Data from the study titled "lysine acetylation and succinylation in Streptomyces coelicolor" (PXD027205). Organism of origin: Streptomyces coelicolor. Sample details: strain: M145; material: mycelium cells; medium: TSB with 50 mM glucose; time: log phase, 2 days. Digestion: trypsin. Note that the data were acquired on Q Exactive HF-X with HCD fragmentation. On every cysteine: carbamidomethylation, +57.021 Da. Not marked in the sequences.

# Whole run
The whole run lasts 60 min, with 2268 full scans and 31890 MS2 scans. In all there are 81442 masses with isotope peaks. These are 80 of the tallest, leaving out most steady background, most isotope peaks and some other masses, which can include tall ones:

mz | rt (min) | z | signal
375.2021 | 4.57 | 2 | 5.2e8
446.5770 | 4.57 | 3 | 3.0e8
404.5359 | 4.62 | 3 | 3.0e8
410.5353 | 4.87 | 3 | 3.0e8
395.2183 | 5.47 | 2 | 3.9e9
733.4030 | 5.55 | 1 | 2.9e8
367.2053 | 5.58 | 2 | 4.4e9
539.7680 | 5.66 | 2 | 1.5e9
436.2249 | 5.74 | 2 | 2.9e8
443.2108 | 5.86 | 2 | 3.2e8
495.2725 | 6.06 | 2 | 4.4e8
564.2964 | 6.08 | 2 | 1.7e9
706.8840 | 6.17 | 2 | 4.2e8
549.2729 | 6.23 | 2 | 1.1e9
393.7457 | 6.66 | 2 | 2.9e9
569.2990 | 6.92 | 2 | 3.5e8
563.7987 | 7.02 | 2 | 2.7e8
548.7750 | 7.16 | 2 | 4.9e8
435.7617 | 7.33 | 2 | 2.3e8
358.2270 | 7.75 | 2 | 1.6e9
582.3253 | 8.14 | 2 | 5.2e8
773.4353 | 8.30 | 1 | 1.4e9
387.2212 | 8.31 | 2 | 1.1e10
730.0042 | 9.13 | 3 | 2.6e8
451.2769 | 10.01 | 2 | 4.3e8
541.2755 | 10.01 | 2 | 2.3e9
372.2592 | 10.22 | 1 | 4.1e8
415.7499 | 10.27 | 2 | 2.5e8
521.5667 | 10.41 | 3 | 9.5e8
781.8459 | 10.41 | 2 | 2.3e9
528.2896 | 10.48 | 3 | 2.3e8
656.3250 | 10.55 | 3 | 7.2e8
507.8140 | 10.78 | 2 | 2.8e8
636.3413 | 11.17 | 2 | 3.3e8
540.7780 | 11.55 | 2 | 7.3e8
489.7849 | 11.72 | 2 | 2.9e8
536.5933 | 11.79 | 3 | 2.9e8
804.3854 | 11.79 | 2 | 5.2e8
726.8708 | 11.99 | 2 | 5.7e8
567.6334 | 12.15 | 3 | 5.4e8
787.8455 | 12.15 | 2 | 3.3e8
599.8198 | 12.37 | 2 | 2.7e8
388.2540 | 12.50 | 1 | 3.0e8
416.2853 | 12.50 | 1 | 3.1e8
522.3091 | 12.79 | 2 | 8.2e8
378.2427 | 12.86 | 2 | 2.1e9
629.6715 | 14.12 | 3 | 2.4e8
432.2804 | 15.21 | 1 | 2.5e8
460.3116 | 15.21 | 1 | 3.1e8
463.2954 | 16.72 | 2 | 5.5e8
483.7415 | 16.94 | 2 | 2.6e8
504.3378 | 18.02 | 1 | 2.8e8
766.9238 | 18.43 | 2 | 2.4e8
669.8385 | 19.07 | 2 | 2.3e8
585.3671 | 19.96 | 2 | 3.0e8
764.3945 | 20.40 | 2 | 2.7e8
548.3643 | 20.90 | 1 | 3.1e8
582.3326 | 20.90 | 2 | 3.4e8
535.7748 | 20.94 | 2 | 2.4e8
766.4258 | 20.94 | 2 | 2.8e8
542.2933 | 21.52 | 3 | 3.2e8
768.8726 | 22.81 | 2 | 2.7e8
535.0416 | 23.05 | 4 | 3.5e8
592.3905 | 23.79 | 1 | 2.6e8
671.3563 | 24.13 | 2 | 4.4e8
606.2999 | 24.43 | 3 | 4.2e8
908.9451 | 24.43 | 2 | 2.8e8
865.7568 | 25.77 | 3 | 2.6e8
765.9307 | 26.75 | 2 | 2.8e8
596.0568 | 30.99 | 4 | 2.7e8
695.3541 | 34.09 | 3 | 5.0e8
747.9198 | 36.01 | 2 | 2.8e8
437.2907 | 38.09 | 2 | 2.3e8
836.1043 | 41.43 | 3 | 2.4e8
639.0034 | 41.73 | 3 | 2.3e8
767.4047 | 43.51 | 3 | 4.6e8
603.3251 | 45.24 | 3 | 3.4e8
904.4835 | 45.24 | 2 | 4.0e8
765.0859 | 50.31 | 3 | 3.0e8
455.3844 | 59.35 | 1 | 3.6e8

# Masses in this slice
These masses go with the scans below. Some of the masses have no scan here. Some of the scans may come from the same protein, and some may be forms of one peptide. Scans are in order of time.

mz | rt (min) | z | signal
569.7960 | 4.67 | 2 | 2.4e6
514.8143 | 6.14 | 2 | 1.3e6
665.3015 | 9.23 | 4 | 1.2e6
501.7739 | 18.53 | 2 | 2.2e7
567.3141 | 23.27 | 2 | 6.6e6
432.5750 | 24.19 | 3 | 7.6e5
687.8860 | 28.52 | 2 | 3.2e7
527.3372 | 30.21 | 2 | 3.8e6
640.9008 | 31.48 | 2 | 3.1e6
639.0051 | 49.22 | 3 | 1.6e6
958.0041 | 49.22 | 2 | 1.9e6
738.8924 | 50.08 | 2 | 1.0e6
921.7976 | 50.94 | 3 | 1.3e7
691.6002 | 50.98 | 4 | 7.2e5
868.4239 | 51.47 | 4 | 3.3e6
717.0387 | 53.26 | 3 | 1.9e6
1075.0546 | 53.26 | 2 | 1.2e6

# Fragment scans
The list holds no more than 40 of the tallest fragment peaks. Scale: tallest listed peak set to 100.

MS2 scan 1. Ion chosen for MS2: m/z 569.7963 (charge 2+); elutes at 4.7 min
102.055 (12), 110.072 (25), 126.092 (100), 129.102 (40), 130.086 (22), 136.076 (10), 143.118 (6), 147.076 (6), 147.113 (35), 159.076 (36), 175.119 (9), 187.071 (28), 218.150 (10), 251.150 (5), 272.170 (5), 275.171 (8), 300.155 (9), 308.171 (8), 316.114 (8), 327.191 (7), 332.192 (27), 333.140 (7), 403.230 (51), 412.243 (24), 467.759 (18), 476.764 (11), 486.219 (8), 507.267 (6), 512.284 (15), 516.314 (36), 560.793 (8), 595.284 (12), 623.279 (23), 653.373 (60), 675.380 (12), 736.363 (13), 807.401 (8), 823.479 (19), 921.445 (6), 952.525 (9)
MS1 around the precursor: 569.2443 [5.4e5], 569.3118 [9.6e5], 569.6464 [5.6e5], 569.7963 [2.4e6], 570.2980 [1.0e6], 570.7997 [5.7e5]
Interpretation: DAEK[+42.0106]HIAGGAK, probability 99%
Source protein: Glyceraldehyde-3-phosphate dehydrogenase (gap, Q9Z518)
Fragment annotation: 102.055 = imm. E | 110.072 = imm. H | 126.092 = imm. K(ac)-NH3 | 129.102 = y1-H2O | 130.086 = y1-NH3 | 143.118 = imm. K(ac) | 147.113 = y1 | 159.076 = a2 | 187.071 = b2 | 218.150 = y2 | 251.150 = internal HI | 275.171 = y3 | 300.155 = internal EK[+42.0106] | 308.171 = internal K[+42.0106]H | 316.114 = b3 | 327.191 = y7++ | 332.192 = y4 | 403.230 = y5 | 412.243 = y8++ | 467.759 = y9-H2O++ | 476.764 = y9++ | 486.219 = b4 | 512.284 = y10++ | 516.314 = y6 | 560.793 = precursor-H2O++ | 595.284 = a5 | 623.279 = b5 | 653.373 = y7 | 736.363 = b6 | 807.401 = b7 | 823.479 = y8 | 921.445 = b9 | 952.525 = y9

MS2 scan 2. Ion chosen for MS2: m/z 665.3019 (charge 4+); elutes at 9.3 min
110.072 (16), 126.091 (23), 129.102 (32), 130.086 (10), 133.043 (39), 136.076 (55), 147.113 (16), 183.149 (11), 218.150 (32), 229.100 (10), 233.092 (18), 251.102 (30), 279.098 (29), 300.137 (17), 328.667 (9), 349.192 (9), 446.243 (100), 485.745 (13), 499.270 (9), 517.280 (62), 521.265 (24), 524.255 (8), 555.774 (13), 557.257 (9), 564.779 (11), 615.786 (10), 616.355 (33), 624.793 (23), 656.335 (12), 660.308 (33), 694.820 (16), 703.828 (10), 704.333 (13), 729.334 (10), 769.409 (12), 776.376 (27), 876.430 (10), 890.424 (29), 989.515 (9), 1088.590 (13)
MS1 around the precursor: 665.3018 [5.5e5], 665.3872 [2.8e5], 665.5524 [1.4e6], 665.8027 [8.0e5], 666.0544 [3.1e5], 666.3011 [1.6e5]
Interpretation: YDPANHHVISNASCTTNCVAPMAK, probability 99%
Source protein: Glyceraldehyde-3-phosphate dehydrogenase (gap, Q9Z518)
Fragment annotation: 110.072 = imm. H | 129.102 = y1-H2O | 130.086 = y1-NH3 | 133.043 = imm. C(cam) | 136.076 = imm. Y | 147.113 = y1 | 218.150 = y2 | 229.100 = internal PM | 251.102 = a2 | 279.098 = b2 | 300.137 = internal APM | 349.192 = y3 | 446.243 = y4 | 517.280 = y5 | 524.255 = b9++ | 557.257 = internal PANHH | 615.786 = b11-H2O++ | 616.355 = y6 | 624.793 = b11++ | 660.308 = b12++ | 694.820 = b13-H2O++ | 703.828 = b13++ | 704.333 = b13++ 13C | 776.376 = y7 | 890.424 = y8

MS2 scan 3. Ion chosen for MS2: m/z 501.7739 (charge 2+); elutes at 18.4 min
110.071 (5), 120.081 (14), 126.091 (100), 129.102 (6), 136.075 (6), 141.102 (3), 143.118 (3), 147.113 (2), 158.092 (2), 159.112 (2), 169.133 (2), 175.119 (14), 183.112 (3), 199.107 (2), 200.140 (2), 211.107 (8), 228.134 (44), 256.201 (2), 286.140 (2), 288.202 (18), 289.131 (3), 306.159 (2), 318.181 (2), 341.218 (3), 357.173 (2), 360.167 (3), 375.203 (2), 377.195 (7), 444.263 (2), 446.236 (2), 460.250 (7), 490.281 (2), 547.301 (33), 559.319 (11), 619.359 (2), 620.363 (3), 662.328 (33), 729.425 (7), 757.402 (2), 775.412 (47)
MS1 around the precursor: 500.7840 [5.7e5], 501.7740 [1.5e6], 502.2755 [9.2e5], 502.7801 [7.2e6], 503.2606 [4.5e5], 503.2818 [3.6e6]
Interpretation: GK[+42.0106]LDGIAMR, probability 99%
Source protein: Glyceraldehyde-3-phosphate dehydrogenase (gap, Q9Z518)
Fragment annotation: 126.091 = imm. K(ac)-NH3 | 143.118 = imm. K(ac) | 158.092 = y1-NH3 | 175.119 = y1 | 200.140 = a2 | 211.107 = b2-NH3 | 228.134 = b2 | 286.140 = internal LDG | 289.131 = y2-NH3 | 306.159 = y2 | 341.218 = b3 | 357.173 = internal DGIA | 360.167 = y3-NH3 | 377.195 = y3 | 490.281 = y4 | 547.301 = y5 | 662.328 = y6 | 757.402 = y7-H2O | 775.412 = y7

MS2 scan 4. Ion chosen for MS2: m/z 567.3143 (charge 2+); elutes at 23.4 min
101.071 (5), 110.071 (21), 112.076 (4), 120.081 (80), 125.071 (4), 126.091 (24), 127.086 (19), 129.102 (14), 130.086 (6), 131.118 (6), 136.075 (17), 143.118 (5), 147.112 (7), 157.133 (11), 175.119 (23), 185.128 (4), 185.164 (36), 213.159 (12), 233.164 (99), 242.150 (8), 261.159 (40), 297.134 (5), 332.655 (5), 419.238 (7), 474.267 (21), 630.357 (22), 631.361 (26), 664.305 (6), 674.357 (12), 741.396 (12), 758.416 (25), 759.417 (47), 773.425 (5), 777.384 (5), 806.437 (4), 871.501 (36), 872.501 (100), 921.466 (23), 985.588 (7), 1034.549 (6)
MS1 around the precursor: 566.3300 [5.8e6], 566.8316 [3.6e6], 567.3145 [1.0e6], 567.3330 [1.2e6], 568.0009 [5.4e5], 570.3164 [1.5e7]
Interpretation: VLDENFGIVK, probability 85%
Source protein: Glyceraldehyde-3-phosphate dehydrogenase (gap, Q9Z518)
Fragment annotation: 120.081 = imm. F | 129.102 = y1-H2O | 130.086 = y1-NH3 | 147.112 = y1 | 185.164 = a2 | 213.159 = b2 | 806.437 = y7 | 921.466 = y8 | 1034.549 = y9

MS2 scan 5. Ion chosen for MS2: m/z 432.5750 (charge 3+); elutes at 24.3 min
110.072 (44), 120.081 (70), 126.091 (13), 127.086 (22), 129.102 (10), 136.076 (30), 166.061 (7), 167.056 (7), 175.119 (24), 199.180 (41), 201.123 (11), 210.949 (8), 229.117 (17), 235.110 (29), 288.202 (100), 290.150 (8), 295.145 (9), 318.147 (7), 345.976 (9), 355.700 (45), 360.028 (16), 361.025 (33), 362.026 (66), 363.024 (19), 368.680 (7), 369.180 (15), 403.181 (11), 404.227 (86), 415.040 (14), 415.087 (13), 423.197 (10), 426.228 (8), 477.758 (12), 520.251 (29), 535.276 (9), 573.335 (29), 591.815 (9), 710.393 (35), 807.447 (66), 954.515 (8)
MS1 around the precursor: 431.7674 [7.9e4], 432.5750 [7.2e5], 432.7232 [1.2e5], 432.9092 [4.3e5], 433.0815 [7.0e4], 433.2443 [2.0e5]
Interpretation: ILDFPHK[+42.0106]DLR, probability 99%
Source protein: Glyceraldehyde-3-phosphate dehydrogenase (gap, Q9Z518)
Fragment annotation: 110.072 = imm. H | 120.081 = imm. F | 126.091 = imm. K(ac)-NH3 | 175.119 = y1 | 199.180 = a2 | 201.123 = internal LD-CO | 229.117 = internal LD | 288.202 = y2 | 355.700 = y5++ | 404.227 = y6++ | 423.197 = internal HK[+42.0106]D | 477.758 = y7++ | 520.251 = internal PHK[+42.0106]D | 535.276 = y8++ | 573.335 = y4 | 591.815 = y9++ | 710.393 = y5 | 807.447 = y6 | 954.515 = y7

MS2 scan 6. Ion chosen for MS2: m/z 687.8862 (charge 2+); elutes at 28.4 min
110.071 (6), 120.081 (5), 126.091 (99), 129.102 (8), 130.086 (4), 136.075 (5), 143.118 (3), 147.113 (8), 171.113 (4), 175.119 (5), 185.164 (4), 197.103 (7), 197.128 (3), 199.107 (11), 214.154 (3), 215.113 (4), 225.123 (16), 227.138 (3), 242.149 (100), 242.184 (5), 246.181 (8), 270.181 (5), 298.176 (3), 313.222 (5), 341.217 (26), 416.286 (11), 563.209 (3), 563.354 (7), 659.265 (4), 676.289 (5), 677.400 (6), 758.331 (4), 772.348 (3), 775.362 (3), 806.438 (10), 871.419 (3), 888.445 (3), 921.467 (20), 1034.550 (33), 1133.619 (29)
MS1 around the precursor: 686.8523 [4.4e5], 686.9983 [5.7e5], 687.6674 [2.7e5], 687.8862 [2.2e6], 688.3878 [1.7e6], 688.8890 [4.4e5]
Compared with scan 4, the neutral mass is about 241.14 Da heavier. Shared peaks include scan 4's y1, y7, y8 and y9.
Interpretation: AK[+42.0106]VLDENFGIVK, probability 99%
Source protein: Glyceraldehyde-3-phosphate dehydrogenase (gap, Q9Z518)
Fragment annotation: 120.081 = imm. F | 126.091 = imm. K(ac)-NH3 | 129.102 = y1-H2O | 130.086 = y1-NH3 | 143.118 = imm. K(ac) | 147.113 = y1 | 171.113 = internal GI | 214.154 = a2 | 225.123 = b2-NH3 | 242.149 = b2 | 242.184 = internal K[+42.0106]V-CO | 246.181 = y2 | 270.181 = internal K[+42.0106]V | 313.222 = a3 | 341.217 = b3 | 416.286 = y4 | 563.354 = y5 | 677.400 = y6 | 806.438 = y7 | 921.467 = y8 | 1034.550 = y9 | 1133.619 = y10

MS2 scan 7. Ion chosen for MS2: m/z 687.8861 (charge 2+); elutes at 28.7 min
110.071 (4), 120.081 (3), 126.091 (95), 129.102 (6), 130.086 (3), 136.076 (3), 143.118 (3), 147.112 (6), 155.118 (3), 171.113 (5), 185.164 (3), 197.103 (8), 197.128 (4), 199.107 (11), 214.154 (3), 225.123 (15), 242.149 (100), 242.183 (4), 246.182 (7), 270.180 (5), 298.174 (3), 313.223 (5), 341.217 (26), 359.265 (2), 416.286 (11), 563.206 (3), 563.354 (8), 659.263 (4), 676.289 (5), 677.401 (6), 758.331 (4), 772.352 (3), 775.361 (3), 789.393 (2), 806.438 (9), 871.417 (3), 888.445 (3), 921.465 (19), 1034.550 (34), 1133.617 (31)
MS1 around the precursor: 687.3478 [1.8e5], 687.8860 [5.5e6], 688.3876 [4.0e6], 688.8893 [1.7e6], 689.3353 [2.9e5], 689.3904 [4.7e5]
The same precursor as scan 6 and at about the same time. Shared peaks include that scan's y2, y4, y5, y6, y7, y8, y9 and y10.
Interpretation: AK[+42.0106]VLDENFGIVK, probability 99%
Source protein: Glyceraldehyde-3-phosphate dehydrogenase (gap, Q9Z518)
Fragment annotation: 120.081 = imm. F | 126.091 = imm. K(ac)-NH3 | 129.102 = y1-H2O | 130.086 = y1-NH3 | 143.118 = imm. K(ac) | 147.112 = y1 | 171.113 = internal GI | 214.154 = a2 | 225.123 = b2-NH3 | 242.149 = b2 | 246.182 = y2 | 270.180 = internal K[+42.0106]V | 313.223 = a3 | 341.217 = b3 | 359.265 = y3 | 416.286 = y4 | 563.354 = y5 | 677.401 = y6 | 806.438 = y7 | 921.465 = y8 | 1034.550 = y9 | 1133.617 = y10

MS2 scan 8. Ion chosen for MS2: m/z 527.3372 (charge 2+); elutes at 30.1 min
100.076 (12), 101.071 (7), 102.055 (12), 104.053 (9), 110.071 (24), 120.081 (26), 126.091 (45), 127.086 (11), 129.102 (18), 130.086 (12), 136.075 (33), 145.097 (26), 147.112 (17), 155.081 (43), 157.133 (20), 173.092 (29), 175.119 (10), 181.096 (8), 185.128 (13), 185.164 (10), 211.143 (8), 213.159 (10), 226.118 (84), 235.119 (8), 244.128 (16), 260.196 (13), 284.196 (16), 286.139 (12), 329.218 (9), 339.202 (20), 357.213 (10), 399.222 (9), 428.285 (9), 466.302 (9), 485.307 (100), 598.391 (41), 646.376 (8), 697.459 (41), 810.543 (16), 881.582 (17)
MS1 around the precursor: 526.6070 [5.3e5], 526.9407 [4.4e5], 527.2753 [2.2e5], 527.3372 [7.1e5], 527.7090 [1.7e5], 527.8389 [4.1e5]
Interpretation: ATALVLPQLK, probability 99%
Source protein: Glyceraldehyde-3-phosphate dehydrogenase (gap, Q9Z518)
Fragment annotation: 101.071 = imm. Q | 129.102 = y1-H2O | 130.086 = y1-NH3 | 145.097 = a2 | 147.112 = y1 | 155.081 = b2-H2O | 157.133 = internal AL-CO | 173.092 = b2 | 185.128 = internal AL | 185.164 = internal LV-CO | 211.143 = internal LP | 213.159 = internal LV | 226.118 = b3-H2O | 244.128 = b3 | 260.196 = y2 | 284.196 = internal ALV | 329.218 = a4 | 339.202 = b4-H2O | 357.213 = b4 | 485.307 = y4 | 598.391 = y5 | 697.459 = y6 | 810.543 = y7 | 881.582 = y8

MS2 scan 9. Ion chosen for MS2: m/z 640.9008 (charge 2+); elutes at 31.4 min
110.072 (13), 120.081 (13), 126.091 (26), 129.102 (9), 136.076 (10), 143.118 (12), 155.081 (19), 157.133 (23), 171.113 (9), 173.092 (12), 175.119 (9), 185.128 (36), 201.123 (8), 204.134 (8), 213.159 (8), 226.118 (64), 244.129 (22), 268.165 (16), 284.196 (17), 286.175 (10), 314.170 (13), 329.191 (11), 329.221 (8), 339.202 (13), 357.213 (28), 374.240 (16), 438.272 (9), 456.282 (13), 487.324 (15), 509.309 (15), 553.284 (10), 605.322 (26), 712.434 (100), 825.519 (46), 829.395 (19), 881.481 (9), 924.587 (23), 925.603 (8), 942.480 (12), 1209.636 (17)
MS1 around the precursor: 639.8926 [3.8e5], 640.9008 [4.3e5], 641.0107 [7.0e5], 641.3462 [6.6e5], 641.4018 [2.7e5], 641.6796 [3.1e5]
Compared with scan 8, this peptide measures about 227.13 Da heavier. Shared peaks include that scan's b2, b3 and b4. Shifted by that mass: scan 8's y1 to 374.240 (y3 here), y2 to 487.324 (y4 here), y4 to 712.434 (y6 here), y5 to 825.519 (y7 here), y6 to 924.587 (y8 here).
Interpretation: ATALVLPQLK[+42.0106]GK, probability 99%
Source protein: Glyceraldehyde-3-phosphate dehydrogenase (gap, Q9Z518)
Fragment annotation: 126.091 = imm. K(ac)-NH3 | 129.102 = y1-H2O | 143.118 = imm. K(ac) | 155.081 = b2-H2O | 157.133 = internal AL-CO | 173.092 = b2 | 185.128 = internal AL | 204.134 = y2 | 213.159 = internal LV | 226.118 = b3-H2O | 244.129 = b3 | 268.165 = internal TAL-H2O | 284.196 = internal LK[+42.0106] | 286.175 = internal TAL | 339.202 = b4-H2O | 357.213 = b4 | 374.240 = y3 | 438.272 = b5-H2O | 456.282 = b5 | 487.324 = y4 | 509.309 = internal PQLK[+42.0106] | 712.434 = y6 | 825.519 = y7 | 924.587 = y8

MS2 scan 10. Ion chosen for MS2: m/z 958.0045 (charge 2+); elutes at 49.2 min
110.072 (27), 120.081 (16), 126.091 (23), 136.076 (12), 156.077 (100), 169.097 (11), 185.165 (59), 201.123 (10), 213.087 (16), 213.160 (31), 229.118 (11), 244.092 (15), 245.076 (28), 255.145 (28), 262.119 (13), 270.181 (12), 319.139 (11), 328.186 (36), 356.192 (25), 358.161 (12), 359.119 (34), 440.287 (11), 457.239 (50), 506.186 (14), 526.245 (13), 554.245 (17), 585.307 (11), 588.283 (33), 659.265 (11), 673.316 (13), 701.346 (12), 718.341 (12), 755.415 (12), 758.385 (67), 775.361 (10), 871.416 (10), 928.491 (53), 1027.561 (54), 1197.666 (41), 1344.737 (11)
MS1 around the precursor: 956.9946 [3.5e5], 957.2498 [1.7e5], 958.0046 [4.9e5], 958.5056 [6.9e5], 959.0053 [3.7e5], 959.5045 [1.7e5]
Interpretation: VLDENFGIVK[+42.0106]GLMTTVH, probability 99%
Source protein: Glyceraldehyde-3-phosphate dehydrogenase (gap, Q9Z518)
Fragment annotation: 110.072 = imm. H | 120.081 = imm. F | 126.091 = imm. K(ac)-NH3 | 156.077 = y1 | 185.165 = a2 | 201.123 = internal TV | 213.160 = b2 | 229.118 = internal LD | 244.092 = internal EN | 245.076 = internal DE | 255.145 = y2 | 262.119 = internal NF | 270.181 = internal VK[+42.0106] | 319.139 = internal NFG | 328.186 = b3 | 356.192 = y3 | 358.161 = internal LDE | 359.119 = internal DEN | 440.287 = internal GIVK[+42.0106] | 457.239 = y4 | 506.186 = internal DENF | 554.245 = b5-NH3 | 588.283 = y5 | 718.341 = b6 | 758.385 = y7 | 775.361 = b7 | 871.416 = b8-NH3 | 928.491 = y8 | 1027.561 = y9 | 1197.666 = y11 | 1344.737 = y12

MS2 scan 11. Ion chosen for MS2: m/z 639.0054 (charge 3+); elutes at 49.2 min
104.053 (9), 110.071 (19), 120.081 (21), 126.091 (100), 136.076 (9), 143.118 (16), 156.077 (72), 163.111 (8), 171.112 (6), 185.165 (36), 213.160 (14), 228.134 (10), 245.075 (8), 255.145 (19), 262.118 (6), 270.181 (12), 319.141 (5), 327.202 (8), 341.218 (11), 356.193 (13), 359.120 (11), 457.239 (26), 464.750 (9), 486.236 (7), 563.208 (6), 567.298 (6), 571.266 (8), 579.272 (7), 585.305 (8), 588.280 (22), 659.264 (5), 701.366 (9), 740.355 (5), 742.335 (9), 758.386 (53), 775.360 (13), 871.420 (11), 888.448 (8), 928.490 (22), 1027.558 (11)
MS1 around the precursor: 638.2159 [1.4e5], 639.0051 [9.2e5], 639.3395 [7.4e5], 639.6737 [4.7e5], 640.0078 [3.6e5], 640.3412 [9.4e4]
The same neutral mass as scan 10, at another charge and at about the same time. Shared peaks include that scan's y1, y2, y3, y4, y5, y7, y8 and y9.
Interpretation: VLDENFGIVK[+42.0106]GLMTTVH, probability 99%
Source protein: Glyceraldehyde-3-phosphate dehydrogenase (gap, Q9Z518)
Fragment annotation: 104.053 = imm. M | 110.071 = imm. H | 120.081 = imm. F | 126.091 = imm. K(ac)-NH3 | 143.118 = imm. K(ac) | 156.077 = y1 | 171.112 = internal GI | 185.165 = a2 | 213.160 = b2 | 228.134 = internal K[+42.0106]G | 245.075 = internal DE | 255.145 = y2 | 262.118 = internal NF | 270.181 = internal VK[+42.0106] | 319.141 = internal NFG | 327.202 = internal VK[+42.0106]G | 341.218 = internal K[+42.0106]GL | 356.193 = y3 | 359.120 = internal DEN | 457.239 = y4 | 464.750 = y8++ | 571.266 = b5 | 588.280 = y5 | 701.366 = y6 | 758.386 = y7 | 775.360 = b7 | 871.420 = b8-NH3 | 888.448 = b8 | 928.490 = y8 | 1027.558 = y9

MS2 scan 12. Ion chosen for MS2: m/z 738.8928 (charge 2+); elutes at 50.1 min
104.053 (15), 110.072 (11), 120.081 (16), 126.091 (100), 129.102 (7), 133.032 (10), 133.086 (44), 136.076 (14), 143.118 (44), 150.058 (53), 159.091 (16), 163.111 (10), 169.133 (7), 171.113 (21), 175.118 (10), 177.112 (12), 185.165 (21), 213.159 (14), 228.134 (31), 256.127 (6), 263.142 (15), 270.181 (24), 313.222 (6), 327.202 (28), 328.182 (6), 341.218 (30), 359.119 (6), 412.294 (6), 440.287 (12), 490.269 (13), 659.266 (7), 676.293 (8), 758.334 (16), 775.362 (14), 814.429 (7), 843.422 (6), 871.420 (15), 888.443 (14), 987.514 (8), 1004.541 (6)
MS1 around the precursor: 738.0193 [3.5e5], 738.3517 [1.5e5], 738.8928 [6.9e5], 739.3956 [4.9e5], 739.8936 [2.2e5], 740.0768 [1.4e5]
Against scan 11, this peptide measures about 438.22 Da lighter. The peaks in common include that scan's b2, b7 and b8. Shifted by that mass: that scan's y5 to 150.058 (y1 here), y6 to 263.142 (y2 here), y8 to 490.269 (y4 here).
Interpretation: VLDENFGIVK[+42.0106]GLM, probability 99%
Source protein: Glyceraldehyde-3-phosphate dehydrogenase (gap, Q9Z518)
Fragment annotation: 104.053 = imm. M | 120.081 = imm. F | 126.091 = imm. K(ac)-NH3 | 143.118 = imm. K(ac) | 150.058 = y1 | 185.165 = a2 | 213.159 = b2 | 263.142 = y2 | 270.181 = internal GIV | 327.202 = internal VK[+42.0106]G | 328.182 = b3 | 341.218 = internal K[+42.0106]GL | 359.119 = internal DEN | 440.287 = internal GIVK[+42.0106] | 490.269 = y4 | 758.334 = b7-NH3 | 775.362 = b7 | 871.420 = b8-NH3 | 888.443 = b8 | 987.514 = b9

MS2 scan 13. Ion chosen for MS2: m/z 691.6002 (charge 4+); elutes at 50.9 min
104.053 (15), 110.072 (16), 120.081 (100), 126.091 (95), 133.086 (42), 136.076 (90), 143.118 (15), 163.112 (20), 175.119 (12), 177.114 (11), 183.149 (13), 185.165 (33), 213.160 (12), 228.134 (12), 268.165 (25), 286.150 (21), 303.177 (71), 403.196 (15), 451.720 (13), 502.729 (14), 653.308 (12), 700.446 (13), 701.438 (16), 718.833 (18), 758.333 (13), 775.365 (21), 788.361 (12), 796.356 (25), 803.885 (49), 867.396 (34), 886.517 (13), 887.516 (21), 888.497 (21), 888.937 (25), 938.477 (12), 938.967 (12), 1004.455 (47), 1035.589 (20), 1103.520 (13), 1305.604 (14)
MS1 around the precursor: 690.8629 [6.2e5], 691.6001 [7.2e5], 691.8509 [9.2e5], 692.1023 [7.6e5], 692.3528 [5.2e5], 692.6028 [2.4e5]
Against scan 10, the neutral mass is about 848.38 Da heavier. The peaks in common include scan 10's b2 and b7. Moved by the same mass: scan 10's y1 to 1004.455 (y8 here), y2 to 1103.520 (y9 here), y4 to 1305.604 (y11 here).
Interpretation: VLDENFGIVK[+42.0106]GLMTTVHAYTNDQR, probability 99%
Source protein: Glyceraldehyde-3-phosphate dehydrogenase (gap, Q9Z518)
Fragment annotation: 104.053 = imm. M | 110.072 = imm. H | 120.081 = imm. F | 126.091 = imm. K(ac)-NH3 | 136.076 = imm. Y | 143.118 = imm. K(ac) | 175.119 = y1 | 185.165 = a2 | 213.160 = b2 | 228.134 = internal K[+42.0106]G | 286.150 = y2-NH3 | 303.177 = y2 | 502.729 = y8++ | 653.308 = y11++ | 718.833 = y12++ | 758.333 = b7-NH3 | 775.365 = b7 | 796.356 = y6 | 803.885 = y14++ | 867.396 = y7 | 888.937 = y15++ | 938.477 = y16++ | 1004.455 = y8 | 1103.520 = y9 | 1305.604 = y11

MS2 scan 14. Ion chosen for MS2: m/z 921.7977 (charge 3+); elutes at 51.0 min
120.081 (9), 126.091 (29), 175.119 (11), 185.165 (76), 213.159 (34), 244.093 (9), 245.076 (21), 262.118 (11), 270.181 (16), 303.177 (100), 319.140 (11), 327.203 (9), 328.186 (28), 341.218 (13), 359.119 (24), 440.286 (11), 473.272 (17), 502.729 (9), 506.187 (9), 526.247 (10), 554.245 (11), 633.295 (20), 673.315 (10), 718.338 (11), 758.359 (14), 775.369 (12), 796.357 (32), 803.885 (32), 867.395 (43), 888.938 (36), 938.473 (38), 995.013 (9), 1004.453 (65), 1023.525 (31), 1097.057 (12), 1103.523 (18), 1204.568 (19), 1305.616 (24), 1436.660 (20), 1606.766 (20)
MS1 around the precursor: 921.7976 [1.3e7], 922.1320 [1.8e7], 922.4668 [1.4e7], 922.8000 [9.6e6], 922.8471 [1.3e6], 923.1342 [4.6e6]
Same neutral mass as scan 13, at another charge and at about the same time. Shared peaks include that scan's y7, y8, y8++, y9, y11, y14++, y15++ and y16++.
Interpretation: VLDENFGIVK[+42.0106]GLMTTVHAYTNDQR, probability 99%
Source protein: Glyceraldehyde-3-phosphate dehydrogenase (gap, Q9Z518)
Fragment annotation: 120.081 = imm. F | 126.091 = imm. K(ac)-NH3 | 175.119 = y1 | 185.165 = a2 | 213.159 = b2 | 244.093 = internal EN | 245.076 = internal DE | 262.118 = internal NF | 270.181 = internal VK[+42.0106] | 303.177 = y2 | 319.140 = internal NFG | 327.203 = internal VK[+42.0106]G | 328.186 = b3 | 341.218 = internal K[+42.0106]GL | 359.119 = internal DEN | 440.286 = internal GIVK[+42.0106] | 502.729 = y8++ | 506.187 = internal DENF | 554.245 = b5-NH3 | 633.295 = y5 | 718.338 = b6 | 796.357 = y6 | 803.885 = y14++ | 867.395 = y7 | 888.938 = y15++ | 938.473 = y16++ | 995.013 = y17++ | 1004.453 = y8 | 1023.525 = y18++ | 1097.057 = y19++ | 1103.523 = y9 | 1204.568 = y10 | 1305.616 = y11 | 1436.660 = y12 | 1606.766 = y14

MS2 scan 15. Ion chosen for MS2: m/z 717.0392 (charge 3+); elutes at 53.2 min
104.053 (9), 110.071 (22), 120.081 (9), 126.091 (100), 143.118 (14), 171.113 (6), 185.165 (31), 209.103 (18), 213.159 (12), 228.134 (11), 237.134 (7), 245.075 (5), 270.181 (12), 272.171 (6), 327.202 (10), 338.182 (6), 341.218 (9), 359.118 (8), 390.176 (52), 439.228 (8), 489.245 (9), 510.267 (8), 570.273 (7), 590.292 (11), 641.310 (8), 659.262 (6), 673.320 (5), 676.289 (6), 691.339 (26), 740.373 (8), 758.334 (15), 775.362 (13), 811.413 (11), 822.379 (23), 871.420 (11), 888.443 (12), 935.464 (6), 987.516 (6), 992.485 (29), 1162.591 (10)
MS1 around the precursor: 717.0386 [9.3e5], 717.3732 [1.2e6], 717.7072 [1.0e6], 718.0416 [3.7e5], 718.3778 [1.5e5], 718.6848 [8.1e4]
Relative to scan 10, the neutral mass is about 234.10 Da heavier. Recurring here: that scan's b2 and b7. Moved by the same mass: scan 10's y1 to 390.176 (y3 here), y2 to 489.245 (y4 here), y3 to 590.292 (y5 here), y4 to 691.339 (y6 here), y5 to 822.379 (y7 here).
Interpretation: VLDENFGIVK[+42.0106]GLMTTVHAY, probability 99%
Source protein: Glyceraldehyde-3-phosphate dehydrogenase (gap, Q9Z518)
Fragment annotation: 104.053 = imm. M | 110.071 = imm. H | 120.081 = imm. F | 126.091 = imm. K(ac)-NH3 | 143.118 = imm. K(ac) | 171.113 = internal GI | 185.165 = a2 | 209.103 = internal HA | 213.159 = b2 | 228.134 = internal K[+42.0106]G | 237.134 = internal VH | 245.075 = internal DE | 270.181 = internal VK[+42.0106] | 327.202 = internal VK[+42.0106]G | 338.182 = internal TVH | 341.218 = internal K[+42.0106]GL | 359.118 = internal DEN | 390.176 = y3 | 439.228 = internal TTVH | 489.245 = y4 | 590.292 = y5 | 691.339 = y6 | 758.334 = b7-NH3 | 775.362 = b7 | 822.379 = y7 | 871.420 = b8-NH3 | 888.443 = b8 | 935.464 = y8 | 987.516 = b9 | 992.485 = y9 | 1162.591 = y10

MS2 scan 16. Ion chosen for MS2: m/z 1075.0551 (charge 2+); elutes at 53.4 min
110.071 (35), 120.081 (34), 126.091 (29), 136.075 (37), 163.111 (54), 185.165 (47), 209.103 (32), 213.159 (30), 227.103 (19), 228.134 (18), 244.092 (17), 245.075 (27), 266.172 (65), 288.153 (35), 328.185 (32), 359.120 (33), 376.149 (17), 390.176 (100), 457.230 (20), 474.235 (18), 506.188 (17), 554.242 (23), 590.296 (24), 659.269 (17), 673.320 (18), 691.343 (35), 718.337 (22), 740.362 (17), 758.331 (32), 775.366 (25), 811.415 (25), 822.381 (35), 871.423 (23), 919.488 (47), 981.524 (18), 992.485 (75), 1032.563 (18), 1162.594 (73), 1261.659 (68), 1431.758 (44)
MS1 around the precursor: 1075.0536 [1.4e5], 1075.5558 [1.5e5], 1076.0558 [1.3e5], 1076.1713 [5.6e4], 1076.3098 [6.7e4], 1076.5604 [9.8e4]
Same neutral mass as scan 15, at another charge and at about the same time. Shared peaks include scan 15's b2, b7, y3, y5, y6, y7, y9 and y10.
Interpretation: VLDENFGIVK[+42.0106]GLMTTVHAY, probability 99%
Source protein: Glyceraldehyde-3-phosphate dehydrogenase (gap, Q9Z518)
Fragment annotation: 110.071 = imm. H | 120.081 = imm. F | 126.091 = imm. K(ac)-NH3 | 136.075 = imm. Y | 185.165 = a2 | 209.103 = internal HA | 213.159 = b2 | 228.134 = internal K[+42.0106]G | 244.092 = internal EN | 245.075 = internal DE | 328.185 = b3 | 359.120 = internal DEN | 390.176 = y3 | 457.230 = b4 | 506.188 = internal DENF | 554.242 = b5-NH3 | 590.296 = y5 | 673.320 = y6-H2O | 691.343 = y6 | 718.337 = b6 | 758.331 = b7-NH3 | 775.366 = b7 | 822.381 = y7 | 871.423 = b8-NH3 | 992.485 = y9 | 1162.594 = y10 | 1261.659 = y11 | 1431.758 = y13

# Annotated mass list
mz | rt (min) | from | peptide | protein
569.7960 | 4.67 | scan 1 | DAEK[+42.0106]HIAGGAK | gap
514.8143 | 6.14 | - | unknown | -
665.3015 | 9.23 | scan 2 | YDPANHHVISNASCTTNCVAPMAK | gap
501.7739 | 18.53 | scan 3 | GK[+42.0106]LDGIAMR | gap
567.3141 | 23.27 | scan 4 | VLDENFGIVK | gap
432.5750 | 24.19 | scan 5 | ILDFPHK[+42.0106]DLR | gap
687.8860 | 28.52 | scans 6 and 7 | AK[+42.0106]VLDENFGIVK | gap
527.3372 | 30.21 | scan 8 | ATALVLPQLK | gap
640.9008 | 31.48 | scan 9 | ATALVLPQLK[+42.0106]GK | gap
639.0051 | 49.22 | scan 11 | VLDENFGIVK[+42.0106]GLMTTVH | gap
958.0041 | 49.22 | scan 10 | VLDENFGIVK[+42.0106]GLMTTVH | gap
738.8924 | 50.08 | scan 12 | VLDENFGIVK[+42.0106]GLM | gap
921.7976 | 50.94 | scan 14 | VLDENFGIVK[+42.0106]GLMTTVHAYTNDQR | gap
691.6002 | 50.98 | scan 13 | VLDENFGIVK[+42.0106]GLMTTVHAYTNDQR | gap
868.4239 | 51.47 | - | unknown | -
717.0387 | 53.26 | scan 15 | VLDENFGIVK[+42.0106]GLMTTVHAY | gap
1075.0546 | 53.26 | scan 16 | VLDENFGIVK[+42.0106]GLMTTVHAY | gap

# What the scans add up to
- Scans 1, 2, 3, 4, 5, 6, 7, 8, 9, 10, 11, 12, 13, 14, 15 and 16: 12 peptides of Glyceraldehyde-3-phosphate dehydrogenase (gap, Q9Z518). These scans cover residues 106-116, 140-197 and 216-234 of its 336 residues.